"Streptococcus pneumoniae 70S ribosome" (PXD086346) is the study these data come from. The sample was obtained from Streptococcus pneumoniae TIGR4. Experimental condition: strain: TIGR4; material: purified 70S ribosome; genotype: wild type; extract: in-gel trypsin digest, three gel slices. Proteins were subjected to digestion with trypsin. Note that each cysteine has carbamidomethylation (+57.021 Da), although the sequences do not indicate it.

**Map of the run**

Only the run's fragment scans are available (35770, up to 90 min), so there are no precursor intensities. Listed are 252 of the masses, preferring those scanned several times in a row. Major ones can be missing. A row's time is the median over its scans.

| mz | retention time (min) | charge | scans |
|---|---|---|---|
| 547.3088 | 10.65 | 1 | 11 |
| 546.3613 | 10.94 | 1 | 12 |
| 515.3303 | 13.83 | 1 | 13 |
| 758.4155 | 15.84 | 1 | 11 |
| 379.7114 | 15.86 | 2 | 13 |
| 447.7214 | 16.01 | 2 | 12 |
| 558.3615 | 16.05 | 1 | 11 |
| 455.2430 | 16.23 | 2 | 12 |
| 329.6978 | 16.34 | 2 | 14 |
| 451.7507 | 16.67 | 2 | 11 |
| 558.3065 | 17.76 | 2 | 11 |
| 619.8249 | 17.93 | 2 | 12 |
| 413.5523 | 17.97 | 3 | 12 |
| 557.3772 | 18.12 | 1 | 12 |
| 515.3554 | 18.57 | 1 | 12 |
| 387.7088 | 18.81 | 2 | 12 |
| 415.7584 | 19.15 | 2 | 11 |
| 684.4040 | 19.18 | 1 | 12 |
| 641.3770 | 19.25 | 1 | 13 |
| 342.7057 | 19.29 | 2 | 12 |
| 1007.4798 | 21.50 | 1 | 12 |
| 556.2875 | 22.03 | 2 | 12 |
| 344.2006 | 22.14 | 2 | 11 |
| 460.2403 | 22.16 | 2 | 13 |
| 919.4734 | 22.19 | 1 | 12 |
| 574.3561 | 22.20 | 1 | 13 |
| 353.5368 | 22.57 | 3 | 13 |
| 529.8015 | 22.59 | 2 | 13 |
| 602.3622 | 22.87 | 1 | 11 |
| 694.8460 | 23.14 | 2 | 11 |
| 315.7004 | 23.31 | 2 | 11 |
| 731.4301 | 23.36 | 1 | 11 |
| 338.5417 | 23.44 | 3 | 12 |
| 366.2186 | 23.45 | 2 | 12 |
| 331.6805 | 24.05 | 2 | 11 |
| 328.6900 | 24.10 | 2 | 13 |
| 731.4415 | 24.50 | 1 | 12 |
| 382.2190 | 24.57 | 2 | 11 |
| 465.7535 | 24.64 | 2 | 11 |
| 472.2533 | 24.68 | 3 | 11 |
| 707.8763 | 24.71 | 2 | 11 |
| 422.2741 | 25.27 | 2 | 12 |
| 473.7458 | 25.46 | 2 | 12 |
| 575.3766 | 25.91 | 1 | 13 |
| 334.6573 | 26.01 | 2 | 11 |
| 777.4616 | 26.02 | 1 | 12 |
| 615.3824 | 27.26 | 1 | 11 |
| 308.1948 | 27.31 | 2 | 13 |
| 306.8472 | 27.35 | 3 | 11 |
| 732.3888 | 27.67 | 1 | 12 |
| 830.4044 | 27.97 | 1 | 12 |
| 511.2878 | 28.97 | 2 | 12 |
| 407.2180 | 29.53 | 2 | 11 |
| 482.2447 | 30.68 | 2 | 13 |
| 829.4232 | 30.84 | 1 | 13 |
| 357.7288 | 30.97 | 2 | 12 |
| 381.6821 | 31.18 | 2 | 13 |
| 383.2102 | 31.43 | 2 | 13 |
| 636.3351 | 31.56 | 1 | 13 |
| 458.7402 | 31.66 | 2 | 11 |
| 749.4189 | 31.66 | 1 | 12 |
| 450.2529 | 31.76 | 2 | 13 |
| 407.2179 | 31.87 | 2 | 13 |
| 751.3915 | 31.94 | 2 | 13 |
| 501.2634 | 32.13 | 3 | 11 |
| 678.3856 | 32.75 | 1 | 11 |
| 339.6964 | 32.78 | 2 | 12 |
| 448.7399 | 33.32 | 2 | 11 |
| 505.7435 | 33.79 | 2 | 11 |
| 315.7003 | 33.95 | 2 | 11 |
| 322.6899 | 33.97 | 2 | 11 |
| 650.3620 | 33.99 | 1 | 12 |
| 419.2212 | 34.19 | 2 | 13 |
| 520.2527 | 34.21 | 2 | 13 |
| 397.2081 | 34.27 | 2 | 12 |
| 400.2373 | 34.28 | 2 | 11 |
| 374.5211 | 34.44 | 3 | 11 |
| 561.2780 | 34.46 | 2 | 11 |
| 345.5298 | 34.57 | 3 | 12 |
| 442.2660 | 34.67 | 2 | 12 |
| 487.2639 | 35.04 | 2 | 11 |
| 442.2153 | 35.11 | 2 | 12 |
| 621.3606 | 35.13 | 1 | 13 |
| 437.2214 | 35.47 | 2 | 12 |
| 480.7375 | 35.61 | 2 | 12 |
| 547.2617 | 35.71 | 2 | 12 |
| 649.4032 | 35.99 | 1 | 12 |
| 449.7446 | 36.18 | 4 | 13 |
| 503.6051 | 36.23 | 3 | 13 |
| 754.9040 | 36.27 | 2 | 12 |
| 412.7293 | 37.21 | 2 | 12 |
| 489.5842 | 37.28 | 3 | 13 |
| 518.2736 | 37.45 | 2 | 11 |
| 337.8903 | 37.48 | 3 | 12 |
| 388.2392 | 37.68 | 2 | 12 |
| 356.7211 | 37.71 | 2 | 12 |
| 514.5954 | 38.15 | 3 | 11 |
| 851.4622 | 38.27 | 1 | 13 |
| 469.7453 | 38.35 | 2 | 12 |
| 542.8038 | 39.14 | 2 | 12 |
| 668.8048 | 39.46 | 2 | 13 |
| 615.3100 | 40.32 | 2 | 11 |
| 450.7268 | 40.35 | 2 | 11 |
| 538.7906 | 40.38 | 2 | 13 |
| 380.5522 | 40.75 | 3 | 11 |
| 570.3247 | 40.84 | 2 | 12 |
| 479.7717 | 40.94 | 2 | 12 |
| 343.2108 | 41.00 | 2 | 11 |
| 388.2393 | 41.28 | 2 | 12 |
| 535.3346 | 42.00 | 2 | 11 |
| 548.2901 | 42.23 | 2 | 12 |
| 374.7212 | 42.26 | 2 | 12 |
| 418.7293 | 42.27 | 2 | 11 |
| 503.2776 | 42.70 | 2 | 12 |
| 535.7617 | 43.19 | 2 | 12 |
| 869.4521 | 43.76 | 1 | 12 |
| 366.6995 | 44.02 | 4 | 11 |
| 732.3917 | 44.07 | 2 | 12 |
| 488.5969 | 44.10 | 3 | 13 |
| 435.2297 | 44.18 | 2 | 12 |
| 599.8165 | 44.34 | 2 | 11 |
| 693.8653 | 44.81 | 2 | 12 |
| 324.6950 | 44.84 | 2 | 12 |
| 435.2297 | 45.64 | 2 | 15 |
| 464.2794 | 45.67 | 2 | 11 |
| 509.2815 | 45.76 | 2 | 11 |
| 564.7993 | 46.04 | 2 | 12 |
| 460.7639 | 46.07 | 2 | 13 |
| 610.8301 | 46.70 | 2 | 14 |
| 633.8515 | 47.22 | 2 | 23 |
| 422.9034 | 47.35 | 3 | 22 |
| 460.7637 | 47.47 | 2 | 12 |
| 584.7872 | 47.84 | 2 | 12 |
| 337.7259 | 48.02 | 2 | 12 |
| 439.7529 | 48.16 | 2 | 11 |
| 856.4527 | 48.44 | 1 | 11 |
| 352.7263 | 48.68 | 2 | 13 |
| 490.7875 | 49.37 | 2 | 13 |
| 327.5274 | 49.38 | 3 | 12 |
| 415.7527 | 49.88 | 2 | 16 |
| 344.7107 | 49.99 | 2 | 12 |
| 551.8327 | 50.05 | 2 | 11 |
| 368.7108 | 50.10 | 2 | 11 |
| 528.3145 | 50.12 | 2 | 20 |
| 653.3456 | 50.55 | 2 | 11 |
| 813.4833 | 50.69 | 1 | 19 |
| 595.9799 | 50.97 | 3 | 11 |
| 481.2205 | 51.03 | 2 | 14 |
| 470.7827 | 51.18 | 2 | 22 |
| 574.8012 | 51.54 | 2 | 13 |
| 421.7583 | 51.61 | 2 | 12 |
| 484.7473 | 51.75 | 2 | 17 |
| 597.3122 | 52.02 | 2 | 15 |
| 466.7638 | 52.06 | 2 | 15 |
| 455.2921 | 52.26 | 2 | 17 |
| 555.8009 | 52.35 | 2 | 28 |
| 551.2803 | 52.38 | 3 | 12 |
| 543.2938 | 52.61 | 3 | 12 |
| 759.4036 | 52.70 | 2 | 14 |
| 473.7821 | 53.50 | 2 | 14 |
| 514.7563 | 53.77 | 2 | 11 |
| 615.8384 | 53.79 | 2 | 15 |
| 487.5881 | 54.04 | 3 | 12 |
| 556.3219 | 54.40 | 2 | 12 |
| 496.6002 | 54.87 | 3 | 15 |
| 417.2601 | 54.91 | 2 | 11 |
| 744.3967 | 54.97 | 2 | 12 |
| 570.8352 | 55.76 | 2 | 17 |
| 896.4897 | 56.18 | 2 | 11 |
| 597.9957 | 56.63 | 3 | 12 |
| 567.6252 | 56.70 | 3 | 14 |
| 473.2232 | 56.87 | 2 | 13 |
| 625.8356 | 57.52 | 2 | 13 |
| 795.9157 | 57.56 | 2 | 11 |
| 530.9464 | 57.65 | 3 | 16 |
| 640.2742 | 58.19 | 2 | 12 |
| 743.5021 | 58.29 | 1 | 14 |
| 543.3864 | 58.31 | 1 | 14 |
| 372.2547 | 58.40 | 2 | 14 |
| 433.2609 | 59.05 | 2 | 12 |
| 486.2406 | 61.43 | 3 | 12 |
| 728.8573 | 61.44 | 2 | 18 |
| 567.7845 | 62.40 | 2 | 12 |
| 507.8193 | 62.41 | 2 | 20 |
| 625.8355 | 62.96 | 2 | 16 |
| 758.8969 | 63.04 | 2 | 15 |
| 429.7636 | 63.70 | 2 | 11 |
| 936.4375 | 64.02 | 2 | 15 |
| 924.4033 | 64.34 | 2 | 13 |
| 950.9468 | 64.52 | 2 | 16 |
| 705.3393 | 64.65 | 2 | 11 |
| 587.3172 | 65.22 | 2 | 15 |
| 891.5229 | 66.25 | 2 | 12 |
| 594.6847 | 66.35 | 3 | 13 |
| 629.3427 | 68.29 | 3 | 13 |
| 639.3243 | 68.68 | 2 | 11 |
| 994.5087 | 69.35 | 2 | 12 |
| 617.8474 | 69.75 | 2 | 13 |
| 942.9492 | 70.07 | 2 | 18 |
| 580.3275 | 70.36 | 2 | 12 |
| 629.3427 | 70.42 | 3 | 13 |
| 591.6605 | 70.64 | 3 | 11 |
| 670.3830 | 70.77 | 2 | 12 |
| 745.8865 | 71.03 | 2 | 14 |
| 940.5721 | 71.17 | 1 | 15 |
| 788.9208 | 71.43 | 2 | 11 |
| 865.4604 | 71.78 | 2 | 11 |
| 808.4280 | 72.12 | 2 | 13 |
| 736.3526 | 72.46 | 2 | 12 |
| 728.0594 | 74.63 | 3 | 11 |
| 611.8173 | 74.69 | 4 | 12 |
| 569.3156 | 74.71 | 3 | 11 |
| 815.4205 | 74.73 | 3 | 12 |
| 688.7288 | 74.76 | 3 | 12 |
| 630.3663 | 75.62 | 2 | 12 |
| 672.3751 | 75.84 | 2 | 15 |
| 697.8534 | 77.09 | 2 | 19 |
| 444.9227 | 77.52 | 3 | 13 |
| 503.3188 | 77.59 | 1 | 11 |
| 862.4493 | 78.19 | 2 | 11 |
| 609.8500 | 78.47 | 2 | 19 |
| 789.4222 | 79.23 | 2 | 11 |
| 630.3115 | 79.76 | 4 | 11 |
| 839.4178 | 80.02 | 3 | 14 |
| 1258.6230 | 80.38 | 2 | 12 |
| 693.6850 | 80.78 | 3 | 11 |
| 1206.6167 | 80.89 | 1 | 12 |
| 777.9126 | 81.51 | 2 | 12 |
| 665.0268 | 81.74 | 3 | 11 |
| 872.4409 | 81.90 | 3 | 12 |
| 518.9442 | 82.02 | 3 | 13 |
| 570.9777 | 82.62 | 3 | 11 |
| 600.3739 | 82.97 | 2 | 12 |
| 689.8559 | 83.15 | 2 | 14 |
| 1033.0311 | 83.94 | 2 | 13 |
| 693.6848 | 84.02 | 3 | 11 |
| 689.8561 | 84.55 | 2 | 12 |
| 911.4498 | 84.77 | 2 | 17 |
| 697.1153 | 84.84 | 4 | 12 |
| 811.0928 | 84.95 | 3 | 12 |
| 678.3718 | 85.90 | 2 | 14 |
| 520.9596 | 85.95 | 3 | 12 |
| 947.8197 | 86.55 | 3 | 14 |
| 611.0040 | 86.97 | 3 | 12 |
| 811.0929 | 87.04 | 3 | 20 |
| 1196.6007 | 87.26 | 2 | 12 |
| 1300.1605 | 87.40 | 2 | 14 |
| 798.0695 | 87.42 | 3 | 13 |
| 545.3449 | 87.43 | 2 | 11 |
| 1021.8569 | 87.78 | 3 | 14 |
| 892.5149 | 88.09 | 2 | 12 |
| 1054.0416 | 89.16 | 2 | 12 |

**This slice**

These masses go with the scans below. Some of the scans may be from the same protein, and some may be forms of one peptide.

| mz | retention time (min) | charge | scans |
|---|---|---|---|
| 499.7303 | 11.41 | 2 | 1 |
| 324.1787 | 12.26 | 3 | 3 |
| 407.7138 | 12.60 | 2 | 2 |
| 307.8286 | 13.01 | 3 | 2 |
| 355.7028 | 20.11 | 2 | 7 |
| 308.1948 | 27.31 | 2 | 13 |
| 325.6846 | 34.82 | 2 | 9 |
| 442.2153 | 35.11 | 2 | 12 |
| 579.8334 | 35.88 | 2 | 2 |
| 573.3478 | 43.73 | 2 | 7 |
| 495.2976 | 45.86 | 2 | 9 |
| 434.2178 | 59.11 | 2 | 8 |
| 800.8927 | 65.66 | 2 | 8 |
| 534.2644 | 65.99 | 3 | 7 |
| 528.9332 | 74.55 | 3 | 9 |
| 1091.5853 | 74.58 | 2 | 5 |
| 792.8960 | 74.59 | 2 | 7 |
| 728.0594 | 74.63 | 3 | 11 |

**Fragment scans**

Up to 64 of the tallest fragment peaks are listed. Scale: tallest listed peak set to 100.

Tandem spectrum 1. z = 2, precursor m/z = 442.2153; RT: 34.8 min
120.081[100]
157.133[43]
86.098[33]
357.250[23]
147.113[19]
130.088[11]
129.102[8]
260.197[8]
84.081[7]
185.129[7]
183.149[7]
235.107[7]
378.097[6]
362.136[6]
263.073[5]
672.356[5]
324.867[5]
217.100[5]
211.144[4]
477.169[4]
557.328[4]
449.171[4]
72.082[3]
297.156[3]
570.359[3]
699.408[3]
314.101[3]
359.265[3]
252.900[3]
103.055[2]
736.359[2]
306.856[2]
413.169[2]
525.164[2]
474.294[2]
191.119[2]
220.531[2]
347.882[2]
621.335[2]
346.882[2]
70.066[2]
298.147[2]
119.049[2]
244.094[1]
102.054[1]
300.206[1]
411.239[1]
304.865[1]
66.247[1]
Rank 1: FDM[Oxidation]DVIK
Certainty: high, 99%
Could also be: nothing close
Fragment annotation: 72.082 is immonium V, 84.081 is immonium K-NH3, 86.098 is immonium L/I, 120.081 is immonium F, 129.102 is y1-H2O, 130.088 is y1-NH3, 147.113 is y1, 235.107 is a2, 260.197 is y2, 359.265 is y3, 362.136 is int(M[Oxidation]DV), 378.097 is int(DM[Oxidation]D), 474.294 is y4, 477.169 is int(DM[Oxidation]DV), 525.164 is b4, 557.328 is y5-CH4SO, 621.335 is y5, 672.356 is y6-CH4SO, 736.359 is y6

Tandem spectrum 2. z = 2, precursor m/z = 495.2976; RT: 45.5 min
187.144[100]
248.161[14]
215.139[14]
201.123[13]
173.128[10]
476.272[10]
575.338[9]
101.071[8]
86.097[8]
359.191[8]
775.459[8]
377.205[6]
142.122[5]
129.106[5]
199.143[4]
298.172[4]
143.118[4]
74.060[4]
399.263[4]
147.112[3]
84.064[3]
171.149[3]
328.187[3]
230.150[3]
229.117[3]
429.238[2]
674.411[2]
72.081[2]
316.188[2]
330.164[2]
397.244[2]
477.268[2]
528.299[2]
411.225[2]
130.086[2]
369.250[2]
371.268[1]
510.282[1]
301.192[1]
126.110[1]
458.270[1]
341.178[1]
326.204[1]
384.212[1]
Rank 1: TITVVVETK
Certainty: high, 99%
Could also be: nothing close
Fragment annotation: 72.081 is immonium V, 74.060 is a1, 86.097 is immonium L/I, 130.086 is y1-NH3, 147.112 is y1, 171.149 is int(VV-CO), 173.128 is int(TV-CO), 187.144 is a2, 199.143 is int(VV), 201.123 is int(TV), 215.139 is b2, 229.117 is int(VE), 230.150 is y2-H2O, 248.161 is y2, 298.172 is b3-H2O, 316.188 is b3, 328.187 is int(VVE), 330.164 is int(VET), 359.191 is y3-H2O, 377.205 is y3, 397.244 is b4-H2O, 399.263 is int(TVVV), 429.238 is int(VVET), 458.270 is y4-H2O, 476.272 is y4, 575.338 is y5, 674.411 is y6, 775.459 is y7

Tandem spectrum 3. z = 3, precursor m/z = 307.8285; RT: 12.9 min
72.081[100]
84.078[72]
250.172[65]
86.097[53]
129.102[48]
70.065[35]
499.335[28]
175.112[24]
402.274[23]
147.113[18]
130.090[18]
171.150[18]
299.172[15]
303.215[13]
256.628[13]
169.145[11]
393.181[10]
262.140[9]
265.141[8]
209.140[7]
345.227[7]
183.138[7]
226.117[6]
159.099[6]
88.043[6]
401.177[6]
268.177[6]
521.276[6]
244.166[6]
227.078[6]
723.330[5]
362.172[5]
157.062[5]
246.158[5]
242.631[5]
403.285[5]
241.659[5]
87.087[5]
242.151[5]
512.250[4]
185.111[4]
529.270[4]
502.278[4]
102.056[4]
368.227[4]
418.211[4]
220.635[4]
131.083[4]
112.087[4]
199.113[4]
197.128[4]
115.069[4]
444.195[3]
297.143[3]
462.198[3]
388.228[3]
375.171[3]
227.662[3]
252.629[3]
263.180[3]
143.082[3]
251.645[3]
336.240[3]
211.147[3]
Rank 1: VVSDKMDK
Certainty: high, 99%
Could also be: nothing close
Fragment annotation: 72.081 is immonium V, 129.102 is y1-H2O, 147.113 is y1, 171.150 is a2, 252.629 is y4-NH3++, 262.140 is y2, 362.172 is y6++, 375.171 is y3-H2O, 393.181 is y3, 521.276 is y4, 723.330 is y6

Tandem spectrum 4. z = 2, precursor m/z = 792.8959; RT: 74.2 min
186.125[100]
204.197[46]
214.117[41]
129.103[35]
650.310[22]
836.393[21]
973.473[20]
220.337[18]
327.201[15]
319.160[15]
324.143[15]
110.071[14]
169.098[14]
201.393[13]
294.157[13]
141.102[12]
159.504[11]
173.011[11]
Rank 1: NVLEGVHWSMLDGK
Certainty: fairly high, 90%
Could also be: nothing close
Fragment annotation: 110.071 is immonium H, 129.103 is y1-H2O, 186.125 is a2, 214.117 is b2, 319.160 is y3, 324.143 is int(HW), 327.201 is b3, 650.310 is y6, 836.393 is y7

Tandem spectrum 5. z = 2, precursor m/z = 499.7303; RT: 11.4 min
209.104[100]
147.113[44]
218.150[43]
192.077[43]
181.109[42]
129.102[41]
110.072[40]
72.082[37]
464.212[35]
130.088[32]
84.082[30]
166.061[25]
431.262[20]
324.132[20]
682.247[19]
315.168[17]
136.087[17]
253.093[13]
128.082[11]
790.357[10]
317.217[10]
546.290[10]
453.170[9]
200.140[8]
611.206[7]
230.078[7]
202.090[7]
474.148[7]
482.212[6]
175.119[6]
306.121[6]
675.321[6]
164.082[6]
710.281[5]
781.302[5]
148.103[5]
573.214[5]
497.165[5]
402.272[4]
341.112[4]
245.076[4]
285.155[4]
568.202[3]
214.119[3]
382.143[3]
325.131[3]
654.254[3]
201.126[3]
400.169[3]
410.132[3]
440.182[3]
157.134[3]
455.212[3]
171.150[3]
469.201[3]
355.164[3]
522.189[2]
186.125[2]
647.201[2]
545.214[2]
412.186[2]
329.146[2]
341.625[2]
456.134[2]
Rank 1: AHDEN[Deamidated]NVAK
Certainty: high, 98%
Could also be: nothing close
Fragment annotation: 72.082 is immonium V, 84.082 is immonium K-NH3, 110.072 is immonium H, 129.102 is y1-H2O, 130.088 is y1-NH3, 147.113 is y1, 181.109 is a2, 186.125 is int(NV-CO), 200.140 is y2-H2O, 201.126 is y2-NH3, 209.104 is b2, 214.119 is int(NV), 218.150 is y2, 230.078 is int(N[Deamidated]N), 245.076 is int(DE), 253.093 is int(HD), 285.155 is int(NVA), 306.121 is b3-H2O, 317.217 is y3, 324.132 is b3, 329.146 is int(N[Deamidated]NV), 341.625 is b6++, 431.262 is y4, 453.170 is b4, 455.212 is y8-H2O++, 464.212 is y8++, 474.148 is int(DEN[Deamidated]N), 497.165 is int(HDEN[Deamidated]), 546.290 is y5, 568.202 is b5, 675.321 is y6, 682.247 is b6, 781.302 is b7, 790.357 is y7

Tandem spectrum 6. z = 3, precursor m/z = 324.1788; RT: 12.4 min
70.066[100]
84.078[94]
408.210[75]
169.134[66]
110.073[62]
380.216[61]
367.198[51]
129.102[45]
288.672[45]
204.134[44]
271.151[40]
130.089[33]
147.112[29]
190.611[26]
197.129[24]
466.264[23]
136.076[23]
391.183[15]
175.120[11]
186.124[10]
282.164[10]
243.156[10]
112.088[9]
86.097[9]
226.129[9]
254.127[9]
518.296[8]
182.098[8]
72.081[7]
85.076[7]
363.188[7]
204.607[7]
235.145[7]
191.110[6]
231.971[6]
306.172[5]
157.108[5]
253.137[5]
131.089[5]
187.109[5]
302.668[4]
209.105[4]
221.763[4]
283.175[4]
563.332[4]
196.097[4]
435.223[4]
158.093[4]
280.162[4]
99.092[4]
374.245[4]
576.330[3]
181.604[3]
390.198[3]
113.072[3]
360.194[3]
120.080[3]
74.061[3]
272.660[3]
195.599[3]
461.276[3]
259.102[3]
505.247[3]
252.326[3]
Rank 1: RNHPVYGK
Certainty: high, 99%
Could also be: nothing close
Fragment annotation: 70.066 is immonium P, 72.081 is immonium V, 74.061 is y1++, 110.073 is immonium H, 112.088 is immonium R-NH3, 129.102 is y1-H2O, 130.089 is y1-NH3, 136.076 is immonium Y, 147.112 is y1, 169.134 is int(PV-CO), 186.124 is y2-H2O, 187.109 is y2-NH3, 196.097 is b3-NH3++, 197.129 is int(PV), 204.134 is y2, 204.607 is b3++, 243.156 is a2, 253.137 is b4++, 254.127 is b2-NH3, 271.151 is b2, 282.164 is y5++, 302.668 is b5++, 360.194 is int(PVY), 367.198 is y3, 380.216 is a3, 390.198 is b3-H2O, 391.183 is b3-NH3, 408.210 is b3, 466.264 is y4

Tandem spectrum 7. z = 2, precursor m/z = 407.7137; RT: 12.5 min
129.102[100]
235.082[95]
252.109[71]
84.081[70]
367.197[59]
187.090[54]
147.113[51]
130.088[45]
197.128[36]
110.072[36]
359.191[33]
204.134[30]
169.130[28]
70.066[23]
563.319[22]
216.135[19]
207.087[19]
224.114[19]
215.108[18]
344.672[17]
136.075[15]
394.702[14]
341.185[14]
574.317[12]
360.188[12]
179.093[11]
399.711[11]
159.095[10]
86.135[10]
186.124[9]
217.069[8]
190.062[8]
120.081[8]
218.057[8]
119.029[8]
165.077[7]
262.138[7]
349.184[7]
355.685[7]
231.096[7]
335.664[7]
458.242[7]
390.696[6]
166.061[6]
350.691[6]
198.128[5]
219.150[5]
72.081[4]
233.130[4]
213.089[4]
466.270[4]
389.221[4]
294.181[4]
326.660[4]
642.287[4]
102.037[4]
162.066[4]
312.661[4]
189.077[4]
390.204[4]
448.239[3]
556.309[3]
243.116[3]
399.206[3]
Relative to scan 6, the neutral mass is about 156.10 Da lighter. Recurring here: that scan's y1, y2, y3 and y4. Shifted by that mass: scan 6's b3 to 252.109 (b2 here).
Rank 1: NHPVYGK
Certainty: high, 99%
Could also be: nothing close
Fragment annotation: 70.066 is immonium P, 72.081 is immonium V, 84.081 is immonium K-NH3, 110.072 is immonium H, 129.102 is y1-H2O, 130.088 is y1-NH3, 136.075 is immonium Y, 147.113 is y1, 186.124 is y2-H2O, 197.128 is int(PV), 204.134 is y2, 224.114 is a2, 235.082 is b2-NH3, 252.109 is b2, 349.184 is y3-H2O, 350.691 is y6++, 367.197 is y3, 466.270 is y4, 563.319 is y5

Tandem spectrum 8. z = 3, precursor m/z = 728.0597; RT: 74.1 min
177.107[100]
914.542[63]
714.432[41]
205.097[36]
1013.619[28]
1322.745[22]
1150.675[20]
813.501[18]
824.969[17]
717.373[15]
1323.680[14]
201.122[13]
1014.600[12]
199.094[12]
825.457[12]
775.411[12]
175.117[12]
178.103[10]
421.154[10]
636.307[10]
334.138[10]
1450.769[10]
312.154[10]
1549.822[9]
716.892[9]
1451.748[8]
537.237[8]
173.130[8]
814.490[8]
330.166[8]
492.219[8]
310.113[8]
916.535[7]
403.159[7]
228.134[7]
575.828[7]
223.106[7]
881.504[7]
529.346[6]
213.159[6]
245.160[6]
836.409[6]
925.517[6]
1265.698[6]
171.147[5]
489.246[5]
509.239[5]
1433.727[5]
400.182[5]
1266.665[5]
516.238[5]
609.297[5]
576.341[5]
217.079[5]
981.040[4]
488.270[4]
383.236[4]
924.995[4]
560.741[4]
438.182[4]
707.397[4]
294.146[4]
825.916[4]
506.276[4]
Rank 1: GFESLVVQGDHVTVGQQLIR
Certainty: high, 99%
Could also be: nothing close
Fragment annotation: 173.130 is int(SL-CO), 175.117 is y1, 201.122 is int(SL), 205.097 is b2, 213.159 is int(LV), 228.134 is int(VQ), 310.113 is int(GDH), 312.154 is int(ESL-H2O), 330.166 is int(ESL), 334.138 is b3, 400.182 is int(VQGD), 403.159 is b4-H2O, 516.238 is b5-H2O, 529.346 is y4, 575.828 is y10++, 714.432 is y6, 716.892 is y13-H2O++, 717.373 is y13-NH3++, 775.411 is y14++, 813.501 is y7, 824.969 is y15++, 881.504 is y16++, 914.542 is y8, 981.040 is y18-NH3++, 1013.619 is y9, 1150.675 is y10, 1265.698 is y11, 1433.727 is y13-NH3, 1450.769 is y13, 1549.822 is y14

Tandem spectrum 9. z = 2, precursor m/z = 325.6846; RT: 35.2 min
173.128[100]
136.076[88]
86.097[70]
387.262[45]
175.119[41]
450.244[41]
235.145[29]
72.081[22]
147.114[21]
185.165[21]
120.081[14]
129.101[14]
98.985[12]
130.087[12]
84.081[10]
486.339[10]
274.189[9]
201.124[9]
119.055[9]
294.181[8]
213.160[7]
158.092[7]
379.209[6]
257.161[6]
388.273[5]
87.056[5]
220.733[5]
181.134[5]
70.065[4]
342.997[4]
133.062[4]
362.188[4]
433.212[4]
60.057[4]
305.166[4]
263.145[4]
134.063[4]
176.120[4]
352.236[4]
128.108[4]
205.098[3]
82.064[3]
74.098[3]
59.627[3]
Rank 1: none found

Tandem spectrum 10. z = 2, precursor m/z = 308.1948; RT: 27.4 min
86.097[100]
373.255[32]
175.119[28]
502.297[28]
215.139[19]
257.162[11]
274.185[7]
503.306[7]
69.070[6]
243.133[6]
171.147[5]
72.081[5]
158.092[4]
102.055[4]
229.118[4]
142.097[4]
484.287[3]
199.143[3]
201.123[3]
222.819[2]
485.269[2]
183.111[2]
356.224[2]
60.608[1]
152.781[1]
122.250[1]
Rank 1: no reliable match

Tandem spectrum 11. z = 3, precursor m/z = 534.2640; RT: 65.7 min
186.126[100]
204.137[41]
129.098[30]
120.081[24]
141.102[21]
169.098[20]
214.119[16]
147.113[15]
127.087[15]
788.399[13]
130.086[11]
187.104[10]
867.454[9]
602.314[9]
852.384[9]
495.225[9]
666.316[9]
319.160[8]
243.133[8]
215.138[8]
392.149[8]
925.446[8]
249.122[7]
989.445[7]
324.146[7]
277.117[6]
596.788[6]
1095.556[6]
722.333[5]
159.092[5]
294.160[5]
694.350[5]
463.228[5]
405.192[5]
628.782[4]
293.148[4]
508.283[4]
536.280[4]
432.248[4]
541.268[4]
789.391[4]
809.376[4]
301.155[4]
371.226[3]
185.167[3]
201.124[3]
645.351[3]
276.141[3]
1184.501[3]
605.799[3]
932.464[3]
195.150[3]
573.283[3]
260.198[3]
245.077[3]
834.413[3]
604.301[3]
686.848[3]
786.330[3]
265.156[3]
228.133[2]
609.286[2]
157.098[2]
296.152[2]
Against scan 4, the neutral mass is about 15.99 Da heavier. The peaks in common include that scan's b2 and y3. Shifted by that mass: scan 4's y6 to 666.316, y7 to 852.384.
Rank 1: NVLEGVHWSM[Oxidation]LDGK
Certainty: high, 99%
Could also be: nothing close
Fragment annotation: 130.086 is y1-NH3, 147.113 is y1, 157.098 is int(GV), 159.092 is immonium W, 186.126 is a2, 187.104 is y2-NH3, 204.137 is y2, 214.119 is b2, 215.138 is int(LE-CO), 243.133 is int(LE), 296.152 is int(HW-CO), 301.155 is y3-H2O, 319.160 is y3, 324.146 is int(HW), 432.248 is y4, 463.228 is y12+++, 495.225 is y8++, 573.283 is y10++, 602.314 is y6-CH4SO, 628.782 is y11-H2O++, 666.316 is y6, 694.350 is y12++, 788.399 is y7-CH4SO, 852.384 is y7, 989.445 is y8

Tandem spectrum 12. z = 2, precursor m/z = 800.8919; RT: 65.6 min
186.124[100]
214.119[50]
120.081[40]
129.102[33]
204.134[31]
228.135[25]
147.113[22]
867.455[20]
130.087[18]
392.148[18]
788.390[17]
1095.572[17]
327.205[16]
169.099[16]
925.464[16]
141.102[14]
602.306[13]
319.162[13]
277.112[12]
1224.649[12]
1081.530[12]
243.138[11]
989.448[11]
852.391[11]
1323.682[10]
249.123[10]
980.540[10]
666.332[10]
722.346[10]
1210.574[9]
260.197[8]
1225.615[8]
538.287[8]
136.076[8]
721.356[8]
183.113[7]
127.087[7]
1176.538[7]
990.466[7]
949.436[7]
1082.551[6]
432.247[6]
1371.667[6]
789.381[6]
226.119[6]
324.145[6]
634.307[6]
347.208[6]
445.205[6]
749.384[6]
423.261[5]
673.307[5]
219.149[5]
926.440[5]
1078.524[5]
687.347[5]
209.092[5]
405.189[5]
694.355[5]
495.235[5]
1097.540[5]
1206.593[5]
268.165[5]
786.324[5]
The same neutral mass as scan 11, at another charge and at about the same time. Recurring here: scan 11's b2, y1, y2, y3, y4, y7, y8 and y8++.
Rank 1: NVLEGVHWSM[Oxidation]LDGK
Certainty: high, 98%
Could also be: nothing close
Fragment annotation: 129.102 is y1-H2O, 130.087 is y1-NH3, 147.113 is y1, 186.124 is a2, 204.134 is y2, 214.119 is b2, 319.162 is y3, 327.205 is b3, 432.247 is y4, 495.235 is y8++, 749.384 is b7, 788.390 is y7-CH4SO, 852.391 is y7, 989.448 is y8

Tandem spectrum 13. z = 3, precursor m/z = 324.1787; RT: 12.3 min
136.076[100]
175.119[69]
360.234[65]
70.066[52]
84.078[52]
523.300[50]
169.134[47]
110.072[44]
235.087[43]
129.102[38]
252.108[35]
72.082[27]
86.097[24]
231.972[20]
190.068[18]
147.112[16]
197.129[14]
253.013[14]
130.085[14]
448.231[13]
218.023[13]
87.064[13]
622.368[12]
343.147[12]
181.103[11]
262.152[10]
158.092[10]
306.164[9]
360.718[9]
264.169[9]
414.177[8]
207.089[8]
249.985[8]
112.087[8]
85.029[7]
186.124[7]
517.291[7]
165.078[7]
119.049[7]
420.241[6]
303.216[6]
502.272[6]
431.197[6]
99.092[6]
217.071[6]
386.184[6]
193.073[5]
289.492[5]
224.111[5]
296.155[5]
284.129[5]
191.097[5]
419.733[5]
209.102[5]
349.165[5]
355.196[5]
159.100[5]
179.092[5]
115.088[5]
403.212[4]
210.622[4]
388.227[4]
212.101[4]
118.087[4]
Against scan 7, this peptide measures about 156.10 Da heavier. Shared peaks include scan 7's b2. Moved by the same mass: scan 7's y1 to 303.216 (y2 here), y2 to 360.234 (y3 here), y3 to 523.300 (y4 here), y4 to 622.368 (y5 here).
Rank 1: NHPVYGKR
Certainty: high, 99%
Could also be: nothing close
Fragment annotation: 70.066 is immonium P, 72.082 is immonium V, 110.072 is immonium H, 112.087 is immonium R-NH3, 136.076 is immonium Y, 158.092 is y1-NH3, 169.134 is int(PV-CO), 175.119 is y1, 186.124 is int(GK), 197.129 is int(PV), 224.111 is a2, 252.108 is b2, 262.152 is y4++, 303.216 is y2, 349.165 is b3, 360.234 is y3, 431.197 is b4-NH3, 448.231 is b4, 523.300 is y4, 622.368 is y5

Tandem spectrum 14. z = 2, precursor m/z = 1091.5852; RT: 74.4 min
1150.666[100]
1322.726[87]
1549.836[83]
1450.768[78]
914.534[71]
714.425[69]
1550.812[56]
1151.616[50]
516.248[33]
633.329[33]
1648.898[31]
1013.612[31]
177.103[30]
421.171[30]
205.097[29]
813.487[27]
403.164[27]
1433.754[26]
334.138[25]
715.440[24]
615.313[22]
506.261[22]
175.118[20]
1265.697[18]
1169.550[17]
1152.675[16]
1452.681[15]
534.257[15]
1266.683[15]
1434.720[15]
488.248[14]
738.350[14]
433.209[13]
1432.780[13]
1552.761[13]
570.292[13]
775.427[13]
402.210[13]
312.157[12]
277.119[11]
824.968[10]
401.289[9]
The same neutral mass as scan 8, in a different charge state and at about the same time. The peaks in common include scan 8's y8, y9, y10, y11, y13, y14, y14++ and y15++.
Rank 1: GFESLVVQGDHVTVGQQLIR
Certainty: high, 99%
Could also be: nothing close
Fragment annotation: 175.118 is y1, 177.103 is a2, 205.097 is b2, 277.119 is int(FE), 334.138 is b3, 401.289 is y3, 403.164 is b4-H2O, 421.171 is b4, 506.261 is a5, 516.248 is b5-H2O, 534.257 is b5, 615.313 is b6-H2O, 633.329 is b6, 714.425 is y6, 775.427 is y14++, 813.487 is y7, 824.968 is y15++, 914.534 is y8, 1013.612 is y9, 1150.666 is y10, 1169.550 is b11, 1265.697 is y11, 1322.726 is y12, 1432.780 is y13-H2O, 1433.754 is y13-NH3, 1450.768 is y13, 1549.836 is y14, 1648.898 is y15

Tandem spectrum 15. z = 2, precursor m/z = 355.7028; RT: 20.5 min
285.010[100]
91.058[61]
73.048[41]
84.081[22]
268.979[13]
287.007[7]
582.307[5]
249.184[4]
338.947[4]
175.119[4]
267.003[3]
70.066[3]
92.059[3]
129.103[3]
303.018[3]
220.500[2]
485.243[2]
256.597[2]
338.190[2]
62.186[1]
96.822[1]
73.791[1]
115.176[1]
Rank 1: unassigned

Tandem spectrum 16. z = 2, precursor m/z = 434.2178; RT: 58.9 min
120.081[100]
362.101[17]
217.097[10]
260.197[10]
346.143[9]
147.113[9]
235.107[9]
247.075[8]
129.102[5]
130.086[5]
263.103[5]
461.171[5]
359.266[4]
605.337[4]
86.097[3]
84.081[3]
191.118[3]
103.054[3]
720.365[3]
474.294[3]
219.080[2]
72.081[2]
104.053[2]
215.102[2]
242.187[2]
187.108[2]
Relative to scan 1, this peptide measures about 16.00 Da lighter. Recurring here: that scan's y1, y2, y3 and y4. Moved by the same mass: that scan's y5 to 605.337, y6 to 720.365.
Rank 1: FDMDVIK
Certainty: high, 99%
Could also be: nothing close
Fragment annotation: 72.081 is immonium V, 84.081 is immonium K-NH3, 86.097 is immonium L/I, 104.053 is immonium M, 120.081 is immonium F, 129.102 is y1-H2O, 130.086 is y1-NH3, 147.113 is y1, 187.108 is int(DV-CO), 215.102 is int(DV), 219.080 is int(DM-CO), 235.107 is a2, 242.187 is y2-H2O, 247.075 is int(DM), 260.197 is y2, 263.103 is b2, 346.143 is int(MDV), 359.266 is y3, 362.101 is int(DMD), 461.171 is int(DMDV), 474.294 is y4, 605.337 is y5, 720.365 is y6

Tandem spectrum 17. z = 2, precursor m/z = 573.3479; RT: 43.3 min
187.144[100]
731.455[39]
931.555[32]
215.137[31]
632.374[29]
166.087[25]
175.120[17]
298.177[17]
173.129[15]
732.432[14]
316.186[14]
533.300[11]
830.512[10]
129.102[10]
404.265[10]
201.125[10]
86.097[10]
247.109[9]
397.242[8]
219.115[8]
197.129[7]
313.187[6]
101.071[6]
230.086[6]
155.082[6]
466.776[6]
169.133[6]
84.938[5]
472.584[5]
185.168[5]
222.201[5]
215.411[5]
Compared with scan 2, this peptide measures about 156.10 Da heavier. The peaks in common include that scan's b2 and b3. Moved by the same mass: that scan's y2 to 404.265 (y3 here), y3 to 533.300 (y4 here), y4 to 632.374 (y5 here), y5 to 731.455 (y6 here), y6 to 830.512 (y7 here).
Rank 1: TITVVVETKR
Certainty: high, 99%
Could also be: nothing close
Fragment annotation: 86.097 is immonium L/I, 173.129 is int(TV-CO), 175.120 is y1, 187.144 is a2, 197.129 is b2-H2O, 201.125 is int(TV), 215.137 is b2, 298.177 is b3-H2O, 316.186 is b3, 397.242 is b4-H2O, 404.265 is y3, 533.300 is y4, 632.374 is y5, 731.455 is y6, 830.512 is y7, 931.555 is y8

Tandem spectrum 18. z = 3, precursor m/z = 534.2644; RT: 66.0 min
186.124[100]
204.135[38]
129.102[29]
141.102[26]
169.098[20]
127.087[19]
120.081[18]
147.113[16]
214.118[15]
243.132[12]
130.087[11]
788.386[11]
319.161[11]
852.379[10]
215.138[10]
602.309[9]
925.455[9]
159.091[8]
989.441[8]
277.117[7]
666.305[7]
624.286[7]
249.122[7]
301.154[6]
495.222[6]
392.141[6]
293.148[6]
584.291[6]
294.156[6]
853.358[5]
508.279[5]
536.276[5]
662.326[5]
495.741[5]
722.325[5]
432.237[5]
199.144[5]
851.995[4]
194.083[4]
The same precursor as scan 11 and at about the same time. The peaks in common include that scan's y1, y2, y3, y4, y6, y7, y8 and y8++.
Rank 1: NVLEGVHWSM[Oxidation]LDGK
Certainty: high, 99%
Could also be: nothing close
Fragment annotation: 129.102 is y1-H2O, 130.087 is y1-NH3, 147.113 is y1, 159.091 is immonium W, 186.124 is a2, 204.135 is y2, 214.118 is b2, 215.138 is int(LE-CO), 243.132 is int(LE), 294.156 is int(GVH), 301.154 is y3-H2O, 319.161 is y3, 432.237 is y4, 495.222 is y8++, 602.309 is y6-CH4SO, 666.305 is y6, 788.386 is y7-CH4SO, 852.379 is y7, 989.441 is y8

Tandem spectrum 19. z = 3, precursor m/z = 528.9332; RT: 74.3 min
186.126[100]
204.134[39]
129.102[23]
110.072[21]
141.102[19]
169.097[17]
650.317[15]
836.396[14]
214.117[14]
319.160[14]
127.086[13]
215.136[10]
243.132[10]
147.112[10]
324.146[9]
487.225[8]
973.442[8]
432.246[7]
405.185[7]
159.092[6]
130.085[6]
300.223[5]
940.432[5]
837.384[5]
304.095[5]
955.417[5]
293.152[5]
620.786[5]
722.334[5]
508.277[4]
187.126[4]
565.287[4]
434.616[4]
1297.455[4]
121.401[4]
The same neutral mass as scan 4, in a different charge state and at about the same time. Shared peaks include scan 4's b2, y3, y6 and y7.
Rank 1: NVLEGVHWSMLDGK
Certainty: high, 99%
Could also be: nothing close
Fragment annotation: 110.072 is immonium H, 129.102 is y1-H2O, 130.085 is y1-NH3, 147.112 is y1, 159.092 is immonium W, 186.126 is a2, 204.134 is y2, 214.117 is b2, 215.136 is int(LE-CO), 243.132 is int(LE), 319.160 is y3, 324.146 is int(HW), 432.246 is y4, 487.225 is y8++, 565.287 is y10++, 620.786 is y11-H2O++, 650.317 is y6, 836.396 is y7, 973.442 is y8

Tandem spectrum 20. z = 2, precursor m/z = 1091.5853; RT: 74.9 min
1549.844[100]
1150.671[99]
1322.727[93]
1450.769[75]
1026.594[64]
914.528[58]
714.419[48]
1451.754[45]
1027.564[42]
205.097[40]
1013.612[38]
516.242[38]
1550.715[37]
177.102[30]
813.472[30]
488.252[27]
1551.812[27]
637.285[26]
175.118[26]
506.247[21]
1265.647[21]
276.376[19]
The same precursor as scan 14 and at about the same time. The peaks in common include that scan's y1, y6, y8, y9, y10, y12, y13 and y14.
Rank 1: GFESLVVQGDHVTVGQQLIR
Certainty: fairly high, 90%
Could also be: nothing close
Fragment annotation: 175.118 is y1, 177.102 is a2, 205.097 is b2, 516.242 is b5-H2O, 714.419 is y6, 914.528 is y8, 1013.612 is y9, 1150.671 is y10, 1322.727 is y12, 1450.769 is y13, 1549.844 is y14

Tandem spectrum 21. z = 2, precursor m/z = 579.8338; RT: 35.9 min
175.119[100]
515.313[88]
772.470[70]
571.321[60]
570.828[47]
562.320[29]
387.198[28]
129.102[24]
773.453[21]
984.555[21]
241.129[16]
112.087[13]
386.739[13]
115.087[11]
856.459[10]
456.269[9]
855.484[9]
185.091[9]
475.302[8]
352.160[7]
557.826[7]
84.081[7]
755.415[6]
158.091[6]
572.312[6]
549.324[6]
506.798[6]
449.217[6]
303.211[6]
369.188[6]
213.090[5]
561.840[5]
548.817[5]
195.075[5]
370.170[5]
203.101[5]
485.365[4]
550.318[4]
Rank 1: ETRPLSATKR
Certainty: high, 99%
Could also be: nothing close
Fragment annotation: 84.081 is immonium K-NH3, 112.087 is immonium R-NH3, 158.091 is y1-NH3, 175.119 is y1, 203.101 is a2, 213.090 is b2-H2O, 303.211 is y2, 369.188 is b3-H2O, 370.170 is b3-NH3, 386.739 is y7++, 387.198 is b3, 456.269 is y8-NH3++, 475.302 is y4, 506.798 is y9-NH3++, 515.313 is y9++, 562.320 is y5, 570.828 is precursor-H2O++, 571.321 is precursor-NH3++, 755.415 is b7, 772.470 is y7, 856.459 is b8, 984.555 is b9

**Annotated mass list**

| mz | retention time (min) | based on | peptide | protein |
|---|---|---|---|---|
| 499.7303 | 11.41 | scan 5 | AHDEN[Deamidated]NVAK | rpsQ |
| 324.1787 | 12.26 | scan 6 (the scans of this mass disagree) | RNHPVYGK | rpsQ |
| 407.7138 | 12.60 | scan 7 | NHPVYGK | rpsQ |
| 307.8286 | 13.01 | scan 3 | VVSDKMDK | rpsQ |
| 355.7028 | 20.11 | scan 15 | unassigned | - |
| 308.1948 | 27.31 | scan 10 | unassigned | - |
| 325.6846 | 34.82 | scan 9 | unassigned | - |
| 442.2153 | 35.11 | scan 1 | FDM[Oxidation]DVIK | PTS system sucrose-specific EIIBCA component (A0A0H2URK8) |
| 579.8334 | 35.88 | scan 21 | ETRPLSATKR | rpsQ |
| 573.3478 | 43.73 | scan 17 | TITVVVETKR | rpsQ |
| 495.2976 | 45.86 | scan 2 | TITVVVETK | rpsQ |
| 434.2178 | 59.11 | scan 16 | FDMDVIK | PTS system sucrose-specific EIIBCA component (A0A0H2URK8) |
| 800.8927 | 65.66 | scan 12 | NVLEGVHWSM[Oxidation]LDGK | PTS system sucrose-specific EIIBCA component (A0A0H2URK8) |
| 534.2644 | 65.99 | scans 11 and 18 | NVLEGVHWSM[Oxidation]LDGK | PTS system sucrose-specific EIIBCA component (A0A0H2URK8) |
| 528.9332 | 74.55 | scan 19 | NVLEGVHWSMLDGK | PTS system sucrose-specific EIIBCA component (A0A0H2URK8) |
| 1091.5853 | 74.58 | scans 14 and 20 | GFESLVVQGDHVTVGQQLIR | PTS system sucrose-specific EIIBCA component (A0A0H2URK8) |
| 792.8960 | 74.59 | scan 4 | NVLEGVHWSMLDGK | PTS system sucrose-specific EIIBCA component (A0A0H2URK8) |
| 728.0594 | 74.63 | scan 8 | GFESLVVQGDHVTVGQQLIR | PTS system sucrose-specific EIIBCA component (A0A0H2URK8) |

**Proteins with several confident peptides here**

- Scans 1, 4, 8, 11, 12, 14, 16, 18, 19 and 20: 3 peptides of PTS system sucrose-specific EIIBCA component (SP_1884, A0A0H2URK8). These scans cover residues 131-144 and 587-613 of its 655 residues.
- Scans 2, 3, 5, 6, 7, 13, 17 and 21: 8 peptides of Small ribosomal subunit protein uS17 (rpsQ, P0A4B3). These scans cover residues 13-38, 47-55 and 64-73 of its 86 residues.